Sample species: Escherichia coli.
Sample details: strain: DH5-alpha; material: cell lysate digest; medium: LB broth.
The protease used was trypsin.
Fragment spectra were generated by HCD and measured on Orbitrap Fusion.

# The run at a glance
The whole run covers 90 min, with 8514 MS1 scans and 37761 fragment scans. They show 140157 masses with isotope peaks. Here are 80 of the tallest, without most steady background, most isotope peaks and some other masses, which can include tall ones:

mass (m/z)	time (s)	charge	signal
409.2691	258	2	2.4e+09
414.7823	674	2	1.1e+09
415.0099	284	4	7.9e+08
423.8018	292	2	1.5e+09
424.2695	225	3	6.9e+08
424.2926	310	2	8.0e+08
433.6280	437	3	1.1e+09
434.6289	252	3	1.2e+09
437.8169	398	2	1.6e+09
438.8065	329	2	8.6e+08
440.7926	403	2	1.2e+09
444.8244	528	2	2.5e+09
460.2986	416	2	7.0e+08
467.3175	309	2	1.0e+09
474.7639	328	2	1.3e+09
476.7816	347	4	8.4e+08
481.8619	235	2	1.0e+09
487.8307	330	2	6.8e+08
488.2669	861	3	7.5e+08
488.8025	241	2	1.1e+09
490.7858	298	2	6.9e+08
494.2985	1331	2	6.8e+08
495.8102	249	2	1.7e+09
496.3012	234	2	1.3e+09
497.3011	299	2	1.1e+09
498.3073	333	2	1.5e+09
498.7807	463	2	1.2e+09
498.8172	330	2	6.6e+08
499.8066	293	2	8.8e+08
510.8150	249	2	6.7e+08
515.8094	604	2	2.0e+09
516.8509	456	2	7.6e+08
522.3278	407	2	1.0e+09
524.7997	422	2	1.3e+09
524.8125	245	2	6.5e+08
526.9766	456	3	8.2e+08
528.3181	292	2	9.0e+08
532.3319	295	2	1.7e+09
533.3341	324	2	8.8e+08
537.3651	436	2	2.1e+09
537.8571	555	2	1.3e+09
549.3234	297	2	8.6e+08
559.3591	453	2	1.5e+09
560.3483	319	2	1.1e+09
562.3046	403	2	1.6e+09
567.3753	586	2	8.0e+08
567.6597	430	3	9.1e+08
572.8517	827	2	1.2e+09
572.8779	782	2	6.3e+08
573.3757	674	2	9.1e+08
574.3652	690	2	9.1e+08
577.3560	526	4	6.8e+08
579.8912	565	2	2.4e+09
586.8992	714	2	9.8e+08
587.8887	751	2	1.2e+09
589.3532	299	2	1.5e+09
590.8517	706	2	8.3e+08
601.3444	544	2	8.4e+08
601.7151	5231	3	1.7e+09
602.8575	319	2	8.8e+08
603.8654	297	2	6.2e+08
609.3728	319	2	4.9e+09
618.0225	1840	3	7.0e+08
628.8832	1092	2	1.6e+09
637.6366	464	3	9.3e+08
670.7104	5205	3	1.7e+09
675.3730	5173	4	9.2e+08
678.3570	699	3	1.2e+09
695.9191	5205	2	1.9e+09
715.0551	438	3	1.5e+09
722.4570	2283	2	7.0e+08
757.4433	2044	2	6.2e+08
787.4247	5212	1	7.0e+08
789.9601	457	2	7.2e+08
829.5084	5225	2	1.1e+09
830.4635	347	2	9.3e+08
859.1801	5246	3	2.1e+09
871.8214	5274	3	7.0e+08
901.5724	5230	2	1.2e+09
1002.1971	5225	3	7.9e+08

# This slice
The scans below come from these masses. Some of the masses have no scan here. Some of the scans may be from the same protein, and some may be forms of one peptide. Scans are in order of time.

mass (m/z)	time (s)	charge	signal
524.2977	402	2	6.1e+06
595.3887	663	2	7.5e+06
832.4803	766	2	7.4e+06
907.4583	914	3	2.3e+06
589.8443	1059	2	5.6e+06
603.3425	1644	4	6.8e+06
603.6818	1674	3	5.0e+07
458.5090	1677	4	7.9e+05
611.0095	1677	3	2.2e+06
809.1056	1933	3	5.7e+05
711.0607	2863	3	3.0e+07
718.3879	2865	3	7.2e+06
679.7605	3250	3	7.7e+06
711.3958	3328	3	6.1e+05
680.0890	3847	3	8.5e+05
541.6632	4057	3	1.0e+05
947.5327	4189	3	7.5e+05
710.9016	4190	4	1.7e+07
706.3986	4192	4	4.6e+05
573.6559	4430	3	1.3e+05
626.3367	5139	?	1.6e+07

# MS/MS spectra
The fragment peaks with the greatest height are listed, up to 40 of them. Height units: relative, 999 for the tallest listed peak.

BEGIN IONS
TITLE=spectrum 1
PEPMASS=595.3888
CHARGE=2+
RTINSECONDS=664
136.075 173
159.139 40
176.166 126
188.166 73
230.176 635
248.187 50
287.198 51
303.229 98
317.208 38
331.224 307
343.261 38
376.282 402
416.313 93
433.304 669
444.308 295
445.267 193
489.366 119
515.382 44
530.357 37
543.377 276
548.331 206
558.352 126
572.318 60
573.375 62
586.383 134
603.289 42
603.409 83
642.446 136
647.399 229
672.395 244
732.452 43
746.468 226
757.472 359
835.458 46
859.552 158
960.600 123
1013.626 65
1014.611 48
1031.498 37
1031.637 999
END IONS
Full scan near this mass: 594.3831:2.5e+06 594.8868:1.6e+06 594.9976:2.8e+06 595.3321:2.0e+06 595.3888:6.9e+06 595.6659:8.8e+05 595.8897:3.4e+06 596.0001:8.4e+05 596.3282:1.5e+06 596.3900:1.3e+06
Candidate peptides:
1) [TMT6plex]-TIVVDGK[TMT6plex], 99%
Protein: Large ribosomal subunit protein bL25 (rplY, Q8XE69)
Peak assignments:
376.282  y1
433.304  y2
548.331  y3
647.399  y4
746.468  y5
859.552  y6
331.224  b1
444.308  b2
543.377  b3
642.446  b4
757.472  b5
303.229  a1
416.313  a2
515.382  a3
586.383  precursor-H2O++

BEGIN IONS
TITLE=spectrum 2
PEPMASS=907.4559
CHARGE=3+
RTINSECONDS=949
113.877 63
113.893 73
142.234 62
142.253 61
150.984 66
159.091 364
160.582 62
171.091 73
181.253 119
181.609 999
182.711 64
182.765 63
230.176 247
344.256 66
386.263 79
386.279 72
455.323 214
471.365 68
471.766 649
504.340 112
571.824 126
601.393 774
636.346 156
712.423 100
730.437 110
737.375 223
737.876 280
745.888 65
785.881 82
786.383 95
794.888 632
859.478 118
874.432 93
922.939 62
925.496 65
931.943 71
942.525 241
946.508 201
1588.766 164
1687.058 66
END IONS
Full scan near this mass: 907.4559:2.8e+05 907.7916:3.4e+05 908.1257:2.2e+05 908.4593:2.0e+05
Candidate peptides:
1) [TMT6plex]-RIPSSGDLSESDDWSEEPK[TMT6plex]Q, 99%
Protein: DNA gyrase inhibitor YacG (yacG, P0A8H9)
Peak assignments:
504.340  y2
601.393  y3
730.437  y4
859.478  y5
946.508  y6
942.525  b7
471.766  b7++
571.824  b9++
636.346  b10++
737.375  b12++
1588.766  b13
794.888  b13++
712.423  y4-H2O
925.496  b7-NH3
785.881  b13-H2O++
786.383  b13-NH3++
922.939  b15-NH3++
471.365  a2
455.323  int. PK[TMT6plex]
159.091  imm. W
737.876  b12++ iso1

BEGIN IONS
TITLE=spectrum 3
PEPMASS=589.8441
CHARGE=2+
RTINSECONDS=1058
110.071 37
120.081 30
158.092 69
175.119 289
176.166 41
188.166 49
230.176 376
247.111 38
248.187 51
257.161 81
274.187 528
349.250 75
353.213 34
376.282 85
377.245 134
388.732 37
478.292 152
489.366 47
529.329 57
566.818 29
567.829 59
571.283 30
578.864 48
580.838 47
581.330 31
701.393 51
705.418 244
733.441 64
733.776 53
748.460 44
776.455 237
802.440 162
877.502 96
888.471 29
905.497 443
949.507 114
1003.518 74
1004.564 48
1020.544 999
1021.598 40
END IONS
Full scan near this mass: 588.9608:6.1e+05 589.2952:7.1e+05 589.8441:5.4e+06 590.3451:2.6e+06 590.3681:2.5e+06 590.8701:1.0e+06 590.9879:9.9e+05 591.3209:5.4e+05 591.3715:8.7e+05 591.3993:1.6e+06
Candidate peptides:
1) [TMT6plex]-FTINAEVR, 99%
Protein: Large ribosomal subunit protein bL25 (rplY, Q8XE69)
Peak assignments:
175.119  y1
274.187  y2
701.393  y6
802.440  y7
377.245  b1
478.292  b2
705.418  b4
776.455  b5
905.497  b6
1004.564  b7
158.092  y1-NH3
257.161  y2-NH3
571.283  y5-NH3
888.471  b6-NH3
349.250  a1
748.460  a5
877.502  a6
580.838  precursor-H2O++
581.330  precursor-NH3++
120.081  imm. F

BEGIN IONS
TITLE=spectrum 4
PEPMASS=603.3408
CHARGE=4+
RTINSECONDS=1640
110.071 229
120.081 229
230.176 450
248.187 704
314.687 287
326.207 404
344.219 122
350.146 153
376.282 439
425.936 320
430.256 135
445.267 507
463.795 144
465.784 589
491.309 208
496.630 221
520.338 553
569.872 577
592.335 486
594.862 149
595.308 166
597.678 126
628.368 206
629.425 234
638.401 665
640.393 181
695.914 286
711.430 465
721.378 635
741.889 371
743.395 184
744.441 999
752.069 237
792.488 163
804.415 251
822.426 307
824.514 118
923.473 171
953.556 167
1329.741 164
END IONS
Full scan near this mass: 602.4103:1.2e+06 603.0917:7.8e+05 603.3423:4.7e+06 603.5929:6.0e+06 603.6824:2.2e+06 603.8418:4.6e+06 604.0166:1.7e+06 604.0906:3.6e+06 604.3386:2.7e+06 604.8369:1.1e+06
Candidate peptides:
1) [TMT6plex]-EAPLAIELDHDK[TMT6plex]VM[Oxidation]NIQ, 50%
Protein: Large ribosomal subunit protein bL25 (rplY, Q8XE69), if the peptide is right
Peak assignments:
430.256  b2
640.393  b4
711.430  b5
824.514  b6
953.556  b7
597.678  b12+++
110.071  imm. H

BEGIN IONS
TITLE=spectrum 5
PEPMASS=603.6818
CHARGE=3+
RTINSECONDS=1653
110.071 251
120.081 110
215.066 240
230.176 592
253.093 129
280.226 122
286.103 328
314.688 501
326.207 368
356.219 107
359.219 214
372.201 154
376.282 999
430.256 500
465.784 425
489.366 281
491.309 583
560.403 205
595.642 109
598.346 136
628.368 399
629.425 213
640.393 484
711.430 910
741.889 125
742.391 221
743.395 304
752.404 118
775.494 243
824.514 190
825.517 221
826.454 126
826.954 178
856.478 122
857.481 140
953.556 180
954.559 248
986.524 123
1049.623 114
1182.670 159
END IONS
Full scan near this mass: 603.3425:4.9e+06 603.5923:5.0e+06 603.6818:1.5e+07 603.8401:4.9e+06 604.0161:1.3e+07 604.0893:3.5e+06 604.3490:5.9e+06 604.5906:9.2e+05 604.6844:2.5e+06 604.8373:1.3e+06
Candidate peptides:
1) [TMT6plex]-EAPLAIELDHDK[TMT6plex], 99%
Protein: Large ribosomal subunit protein bL25 (rplY, Q8XE69)
Peak assignments:
376.282  y1
491.309  y2
628.368  y3
314.688  y3++
743.395  y4
372.201  y4++
856.478  y5
359.219  b1
430.256  b2
640.393  b4
711.430  b5
824.514  b6
953.556  b7
356.219  int. IEL
110.071  imm. H

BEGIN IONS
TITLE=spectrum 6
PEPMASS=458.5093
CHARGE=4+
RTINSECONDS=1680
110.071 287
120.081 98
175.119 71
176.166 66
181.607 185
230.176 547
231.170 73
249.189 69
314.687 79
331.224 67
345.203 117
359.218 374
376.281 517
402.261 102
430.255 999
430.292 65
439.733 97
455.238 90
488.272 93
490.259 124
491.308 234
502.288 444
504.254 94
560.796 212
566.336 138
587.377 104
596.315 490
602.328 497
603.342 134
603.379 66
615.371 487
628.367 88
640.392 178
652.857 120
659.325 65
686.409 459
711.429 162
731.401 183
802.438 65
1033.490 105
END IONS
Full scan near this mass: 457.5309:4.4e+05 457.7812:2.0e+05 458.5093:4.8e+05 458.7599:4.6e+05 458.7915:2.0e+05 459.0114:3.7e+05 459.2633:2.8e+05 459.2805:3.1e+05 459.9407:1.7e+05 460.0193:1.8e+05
Against scan 5, this peptide measures about 21.98 Da heavier. Recurring here: scan 5's b1, b2, b4, b5, y1, y2, y3 and y3++.
Candidate peptides:
1) [TMT6plex]-EAPLAIELDHDK[TMT6plex] with a sodium ion in place of a proton (+21.982 Da) (unlocalised), 90%
Protein: Large ribosomal subunit protein bL25 (rplY, Q8XE69)
Peak assignments:
376.281  y1
491.308  y2
628.367  y3
314.687  y3++
504.254  y6++
560.796  y7++
596.315  y8++
652.857  y9++
359.218  b1
430.255  b2
640.392  b4
711.429  b5
331.224  a1
402.261  a2
110.071  imm. H

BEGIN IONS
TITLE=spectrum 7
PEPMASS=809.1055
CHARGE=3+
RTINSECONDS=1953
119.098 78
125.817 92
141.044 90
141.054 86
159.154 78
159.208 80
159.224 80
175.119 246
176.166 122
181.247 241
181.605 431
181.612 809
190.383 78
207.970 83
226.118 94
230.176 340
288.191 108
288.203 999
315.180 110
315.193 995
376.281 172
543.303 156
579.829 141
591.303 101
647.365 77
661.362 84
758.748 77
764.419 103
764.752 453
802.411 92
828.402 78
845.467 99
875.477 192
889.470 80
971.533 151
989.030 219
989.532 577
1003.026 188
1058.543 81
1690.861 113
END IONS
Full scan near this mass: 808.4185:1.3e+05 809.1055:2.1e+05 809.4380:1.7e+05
Candidate peptides: not identified

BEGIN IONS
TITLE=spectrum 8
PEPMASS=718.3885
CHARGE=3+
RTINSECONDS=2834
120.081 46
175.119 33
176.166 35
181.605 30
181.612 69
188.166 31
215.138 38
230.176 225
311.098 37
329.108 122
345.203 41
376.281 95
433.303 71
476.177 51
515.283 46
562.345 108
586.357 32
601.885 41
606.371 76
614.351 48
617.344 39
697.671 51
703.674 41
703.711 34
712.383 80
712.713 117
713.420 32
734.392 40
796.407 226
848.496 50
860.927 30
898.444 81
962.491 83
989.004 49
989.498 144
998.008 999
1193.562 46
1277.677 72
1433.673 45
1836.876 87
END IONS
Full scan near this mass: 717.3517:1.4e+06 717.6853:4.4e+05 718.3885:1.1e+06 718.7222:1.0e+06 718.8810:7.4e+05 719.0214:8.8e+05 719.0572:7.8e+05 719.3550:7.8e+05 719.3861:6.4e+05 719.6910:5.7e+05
Candidate peptides:
1) [TMT6plex]-GNNVVVLGTQWGDEGK[TMT6plex] with a sodium ion in place of a proton (+21.982 Da) (unlocalised), 40%
Protein: Adenylosuccinate synthetase (purA, P0A7D6), if the peptide is right
Peak assignments:
376.281  y1
433.303  y2
562.345  y3
515.283  b3
614.351  b4
713.420  b5
586.357  a4
712.383  precursor-H2O+++
712.713  precursor-NH3+++

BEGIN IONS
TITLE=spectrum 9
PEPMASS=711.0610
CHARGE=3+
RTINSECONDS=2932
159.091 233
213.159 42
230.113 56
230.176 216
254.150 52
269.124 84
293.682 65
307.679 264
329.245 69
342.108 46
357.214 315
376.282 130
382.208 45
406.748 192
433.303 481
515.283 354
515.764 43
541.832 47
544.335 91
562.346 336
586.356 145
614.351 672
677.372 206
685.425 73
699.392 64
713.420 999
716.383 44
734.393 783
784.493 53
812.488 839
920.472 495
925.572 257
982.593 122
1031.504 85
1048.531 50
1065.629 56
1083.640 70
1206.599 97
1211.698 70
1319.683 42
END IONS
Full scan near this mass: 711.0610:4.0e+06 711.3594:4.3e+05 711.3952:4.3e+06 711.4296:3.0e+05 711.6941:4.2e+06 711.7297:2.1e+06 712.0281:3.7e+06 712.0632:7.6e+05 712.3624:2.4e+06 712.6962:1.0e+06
Candidate peptides:
1) [TMT6plex]-GNNVVVLGTQWGDEGK[TMT6plex], 99%
Protein: Adenylosuccinate synthetase (purA, P0A7D6)
Peak assignments:
376.282  y1
433.303  y2
562.346  y3
677.372  y4
734.393  y5
920.472  y6
1048.531  y7
1206.599  y9
1319.683  y10
515.283  b3
614.351  b4
713.420  b5
812.488  b6
925.572  b7
982.593  b8
1083.640  b9
1211.698  b10
544.335  y3-H2O
716.383  y5-H2O
1031.504  y7-NH3
515.764  y7-H2O++
1065.629  b9-H2O
586.356  a4
685.425  a5
784.493  a6
213.159  int. VL
230.113  int. TQ
159.091  imm. W

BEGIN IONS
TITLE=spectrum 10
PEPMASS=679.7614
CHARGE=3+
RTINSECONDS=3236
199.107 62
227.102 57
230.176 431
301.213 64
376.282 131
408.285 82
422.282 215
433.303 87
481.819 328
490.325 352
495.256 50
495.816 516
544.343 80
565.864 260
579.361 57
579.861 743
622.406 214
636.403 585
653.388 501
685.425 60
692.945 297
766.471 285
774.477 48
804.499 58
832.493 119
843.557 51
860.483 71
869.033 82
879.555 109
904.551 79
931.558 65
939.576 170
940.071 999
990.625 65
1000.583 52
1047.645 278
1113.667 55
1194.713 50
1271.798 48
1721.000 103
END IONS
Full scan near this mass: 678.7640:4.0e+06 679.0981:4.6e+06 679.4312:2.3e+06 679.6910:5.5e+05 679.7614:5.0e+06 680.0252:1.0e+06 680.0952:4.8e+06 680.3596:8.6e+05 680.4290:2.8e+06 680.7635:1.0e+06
Candidate peptides:
1) [TMT6plex]-AANK[TMT6plex]FPAIIYGGK[TMT6plex], 99%
Protein: Large ribosomal subunit protein bL25 (rplY, Q8XE69)
Peak assignments:
376.282  y1
433.303  y2
490.325  y3
653.388  y4
766.471  y5
879.555  y6
1047.645  y8
1194.713  y9
869.033  y12++
301.213  b1
843.557  b4
422.282  b4++
990.625  b5
495.816  b5++
544.343  b6++
579.861  b7++
1271.798  b8
636.403  b8++
692.945  b9++
774.477  b10++

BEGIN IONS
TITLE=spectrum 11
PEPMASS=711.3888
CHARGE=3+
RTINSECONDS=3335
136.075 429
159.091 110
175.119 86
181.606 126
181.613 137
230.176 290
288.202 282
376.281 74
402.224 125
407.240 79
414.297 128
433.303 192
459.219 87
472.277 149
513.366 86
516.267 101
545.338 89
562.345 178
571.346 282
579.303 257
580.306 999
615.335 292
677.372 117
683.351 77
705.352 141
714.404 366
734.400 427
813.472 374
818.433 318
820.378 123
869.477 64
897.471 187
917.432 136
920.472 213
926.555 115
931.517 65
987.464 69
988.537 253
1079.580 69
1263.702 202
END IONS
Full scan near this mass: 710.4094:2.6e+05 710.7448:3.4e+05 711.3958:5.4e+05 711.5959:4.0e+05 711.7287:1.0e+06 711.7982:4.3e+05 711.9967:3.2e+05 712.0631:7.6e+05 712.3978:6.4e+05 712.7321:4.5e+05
Compared with scan 9, the neutral mass is about 0.98 Da heavier. Shared peaks include scan 9's y1, y2, y3, y4, y5 and y6. Shifted by that mass: that scan's b3 to 516.267, b4 to 615.335, b5 to 714.404, b6 to 813.472, b7 to 926.555.
Candidate peptides:
1) [TMT6plex]-GN[Deamidated]NVVVLGTQWGDEGK[TMT6plex], 90%
Protein: Adenylosuccinate synthetase (purA, P0A7D6)
Peak assignments:
376.281  y1
433.303  y2
562.345  y3
677.372  y4
734.400  y5
920.472  y6
402.224  b2
516.267  b3
615.335  b4
714.404  b5
813.472  b6
926.555  b7
159.091  imm. W

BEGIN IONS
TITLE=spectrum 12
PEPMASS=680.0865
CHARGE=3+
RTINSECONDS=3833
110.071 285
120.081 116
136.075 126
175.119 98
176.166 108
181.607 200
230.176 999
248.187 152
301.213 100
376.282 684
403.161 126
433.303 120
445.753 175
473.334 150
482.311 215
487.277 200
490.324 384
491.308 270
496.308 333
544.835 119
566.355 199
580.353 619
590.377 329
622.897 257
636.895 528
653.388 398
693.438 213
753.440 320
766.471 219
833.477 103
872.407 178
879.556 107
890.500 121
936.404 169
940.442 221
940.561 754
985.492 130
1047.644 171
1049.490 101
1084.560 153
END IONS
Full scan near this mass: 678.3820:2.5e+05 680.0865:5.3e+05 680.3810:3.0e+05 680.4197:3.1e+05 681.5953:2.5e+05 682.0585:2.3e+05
Relative to scan 10, the neutral mass is about 0.98 Da heavier. Shared peaks include scan 10's b1, y1, y2, y3, y4, y5, y6 and y8. Moved by the same mass, divided by the ion's charge: that scan's b5++ to 496.308, b6++ to 544.835, b7++ to 580.353, b8++ to 636.895, b9++ to 693.438.
Candidate peptides:
1) [TMT6plex]-AAN[Deamidated]K[TMT6plex]FPAIIYGGK[TMT6plex], 98%
Protein: Large ribosomal subunit protein bL25 (rplY, Q8XE69)
Peak assignments:
376.282  y1
433.303  y2
490.324  y3
653.388  y4
766.471  y5
879.556  y6
1047.644  y8
301.213  b1
487.277  b3
496.308  b5++
544.835  b6++
580.353  b7++
636.895  b8++
693.438  b9++
120.081  imm. F
136.075  imm. Y

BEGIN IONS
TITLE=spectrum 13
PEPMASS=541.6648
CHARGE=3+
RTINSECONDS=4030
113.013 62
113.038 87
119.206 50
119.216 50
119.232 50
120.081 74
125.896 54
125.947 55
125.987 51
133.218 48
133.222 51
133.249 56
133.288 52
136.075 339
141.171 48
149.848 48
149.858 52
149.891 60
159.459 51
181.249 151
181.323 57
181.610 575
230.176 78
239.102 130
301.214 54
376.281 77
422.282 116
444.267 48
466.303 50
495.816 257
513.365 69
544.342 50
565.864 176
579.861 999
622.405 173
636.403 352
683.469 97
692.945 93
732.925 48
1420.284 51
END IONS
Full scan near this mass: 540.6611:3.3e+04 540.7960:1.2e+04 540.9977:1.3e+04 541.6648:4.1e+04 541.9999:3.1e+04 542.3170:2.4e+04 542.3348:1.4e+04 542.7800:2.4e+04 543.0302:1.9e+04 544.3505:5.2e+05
Against scan 10, this peptide measures about 414.29 Da lighter. The peaks in common include that scan's b1, b4++, b5++, b6++, b7++, b8++ and b9++. Shifted by that mass: that scan's y4 to 239.102 (y2 here).
Candidate peptides:
1) [TMT6plex]-AANK[TMT6plex]FPAIIYG, 99%
Protein: Large ribosomal subunit protein bL25 (rplY, Q8XE69)
Peak assignments:
239.102  y2
301.214  b1
422.282  b4++
495.816  b5++
544.342  b6++
579.861  b7++
636.403  b8++
692.945  b9++
120.081  imm. F
136.075  imm. Y

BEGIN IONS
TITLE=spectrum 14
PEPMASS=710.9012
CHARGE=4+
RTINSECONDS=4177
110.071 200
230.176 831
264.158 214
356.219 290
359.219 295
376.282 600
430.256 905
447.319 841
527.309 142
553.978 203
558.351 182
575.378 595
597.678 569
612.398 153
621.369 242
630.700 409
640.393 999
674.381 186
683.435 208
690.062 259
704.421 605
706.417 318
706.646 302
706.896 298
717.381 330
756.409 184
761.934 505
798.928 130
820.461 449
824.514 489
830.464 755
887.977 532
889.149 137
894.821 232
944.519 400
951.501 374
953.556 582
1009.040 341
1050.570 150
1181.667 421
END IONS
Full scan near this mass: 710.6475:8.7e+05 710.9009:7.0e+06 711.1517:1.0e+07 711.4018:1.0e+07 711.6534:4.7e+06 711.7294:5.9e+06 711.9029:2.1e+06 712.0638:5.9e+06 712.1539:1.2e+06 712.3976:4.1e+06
Against scan 5, this peptide measures about 1031.55 Da heavier. The peaks in common include that scan's b1, b2, b4, b6, b7 and y1. Moved by the same mass, divided by the ion's charge: that scan's y3++ to 830.464 (y10++ here), y4++ to 887.977 (y11++ here).
Candidate peptides:
1) [TMT6plex]-EAPLAIELDHDK[TMT6plex]VMNMQAK[TMT6plex], 99%
Protein: a variant or close relative of Large ribosomal subunit protein bL25 (rplY, Q8XE69)
Peak assignments:
376.282  y1
447.319  y2
575.378  y3
706.417  y4
820.461  y5
951.501  y6
1050.570  y7
704.421  y8++
761.934  y9++
830.464  y10++
553.978  y10+++
887.977  y11++
944.519  y12++
1009.040  y13++
359.219  b1
430.256  b2
527.309  b3
640.393  b4
824.514  b6
953.556  b7
1181.667  b9
717.381  b11++
597.678  b12+++
630.700  b13+++
674.381  b14+++
558.351  y3-NH3
612.398  a4
706.646  precursor-NH3++++
356.219  int. IEL
110.071  imm. H
706.896  precursor-NH3++++ iso1

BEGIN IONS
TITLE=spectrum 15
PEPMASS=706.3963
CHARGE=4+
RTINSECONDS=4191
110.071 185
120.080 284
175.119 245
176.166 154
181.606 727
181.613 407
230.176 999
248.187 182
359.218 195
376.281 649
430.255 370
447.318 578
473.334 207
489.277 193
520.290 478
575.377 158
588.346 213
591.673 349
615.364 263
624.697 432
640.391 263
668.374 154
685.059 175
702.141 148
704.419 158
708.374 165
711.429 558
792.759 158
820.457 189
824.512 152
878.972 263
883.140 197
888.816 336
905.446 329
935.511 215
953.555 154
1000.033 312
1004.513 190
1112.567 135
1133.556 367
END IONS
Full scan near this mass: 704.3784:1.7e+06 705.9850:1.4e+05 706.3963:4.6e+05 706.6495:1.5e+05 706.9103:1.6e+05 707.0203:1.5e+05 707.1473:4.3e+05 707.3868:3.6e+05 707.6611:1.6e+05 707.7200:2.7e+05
Candidate peptides:
1) [TMT6plex]-EAPLAIELD[Dehydrated]HDK[TMT6plex]VMNMQAK[TMT6plex], 45%
2) [TMT6plex]-EAPLAIELDHD[Dehydrated]K[TMT6plex]VMNMQAK[TMT6plex], 45%
Same sequence; the site is what is uncertain.
Protein: a variant or close relative of Large ribosomal subunit protein bL25 (rplY, Q8XE69)
Peak assignments (best match):
376.281  y1
447.318  y2
575.377  y3
820.457  y5
704.419  y8++
878.972  y11++
935.511  y12++
1000.033  y13++
359.218  b1
430.255  b2
640.391  b4
711.429  b5
824.512  b6
953.555  b7
708.374  b11++
591.673  b12+++
624.697  b13+++
668.374  b14+++
792.759  b17+++
702.141  precursor-NH3++++
110.071  imm. H

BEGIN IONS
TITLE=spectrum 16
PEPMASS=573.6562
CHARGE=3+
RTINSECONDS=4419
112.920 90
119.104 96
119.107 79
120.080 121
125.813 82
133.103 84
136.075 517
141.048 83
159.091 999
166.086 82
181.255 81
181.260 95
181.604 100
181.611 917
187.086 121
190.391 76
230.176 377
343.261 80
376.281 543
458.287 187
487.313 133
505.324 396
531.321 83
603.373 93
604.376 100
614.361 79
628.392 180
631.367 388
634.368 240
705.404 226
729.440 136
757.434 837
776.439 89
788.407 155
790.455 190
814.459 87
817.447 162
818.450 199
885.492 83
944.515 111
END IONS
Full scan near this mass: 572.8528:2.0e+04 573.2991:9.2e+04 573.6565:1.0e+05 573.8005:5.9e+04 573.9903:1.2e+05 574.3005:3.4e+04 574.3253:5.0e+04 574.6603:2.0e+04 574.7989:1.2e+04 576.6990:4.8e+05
Candidate peptides:
1) [TMT6plex]-IDLGEWAAEEK[TMT6plex], 99%
Protein: DNA gyrase inhibitor YacG (yacG, P0A8H9)
Peak assignments:
376.281  y1
505.324  y2
634.368  y3
705.404  y4
776.439  y5
343.261  b1
458.287  b2
628.392  b4
757.434  b5
487.313  y2-H2O
944.515  y6-H2O
729.440  a5
159.091  imm. W

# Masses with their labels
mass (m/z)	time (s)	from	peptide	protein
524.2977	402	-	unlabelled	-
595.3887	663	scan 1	[TMT6plex]-TIVVDGK[TMT6plex]	rplY
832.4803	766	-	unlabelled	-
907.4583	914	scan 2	[TMT6plex]-RIPSSGDLSESDDWSEEPK[TMT6plex]Q	yacG
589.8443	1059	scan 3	[TMT6plex]-FTINAEVR	rplY
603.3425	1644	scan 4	[TMT6plex]-EAPLAIELDHDK[TMT6plex]VM[Oxidation]NIQ (uncertain)	rplY, if the peptide is right
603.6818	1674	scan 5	[TMT6plex]-EAPLAIELDHDK[TMT6plex]	rplY
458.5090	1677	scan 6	[TMT6plex]-EAPLAIELDHDK[TMT6plex] + a sodium ion in place of a proton (+21.982 Da) (site open)	rplY
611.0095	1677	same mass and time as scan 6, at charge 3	[TMT6plex]-EAPLAIELDHDK[TMT6plex] plus a sodium ion in place of a proton (+21.982 Da), site not determined	rplY
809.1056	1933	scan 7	unlabelled	-
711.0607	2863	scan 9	[TMT6plex]-GNNVVVLGTQWGDEGK[TMT6plex]	purA
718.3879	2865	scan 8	[TMT6plex]-GNNVVVLGTQWGDEGK[TMT6plex] + a sodium ion in place of a proton (+21.982 Da) (site open) (only a guess)	purA, if the peptide is right
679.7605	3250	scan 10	[TMT6plex]-AANK[TMT6plex]FPAIIYGGK[TMT6plex]	rplY
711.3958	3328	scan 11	[TMT6plex]-GN[Deamidated]NVVVLGTQWGDEGK[TMT6plex]	purA
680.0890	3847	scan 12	[TMT6plex]-AAN[Deamidated]K[TMT6plex]FPAIIYGGK[TMT6plex]	rplY
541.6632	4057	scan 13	[TMT6plex]-AANK[TMT6plex]FPAIIYG	rplY
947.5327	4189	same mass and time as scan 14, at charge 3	[TMT6plex]-EAPLAIELDHDK[TMT6plex]VMNMQAK[TMT6plex]	a variant or close relative of rplY
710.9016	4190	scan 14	[TMT6plex]-EAPLAIELDHDK[TMT6plex]VMNMQAK[TMT6plex]	a variant or close relative of rplY
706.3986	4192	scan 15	[TMT6plex]-EAPLAIELD[Dehydrated]HDK[TMT6plex]VMNMQAK[TMT6plex] (site uncertain)	a variant or close relative of rplY
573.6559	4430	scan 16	[TMT6plex]-IDLGEWAAEEK[TMT6plex]	yacG
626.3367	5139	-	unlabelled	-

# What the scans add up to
- Scans 1, 3, 5, 6, 10, 12, 13, 14 and 15: 6 peptides of Large ribosomal subunit protein bL25 (rplY, Q8XE69) or of its close relatives. Scan 4 may belong here too.
- Scans 2 and 16: 2 peptides of DNA gyrase inhibitor YacG (yacG, P0A8H9). These scans cover residues 35-65 of its 65 residues.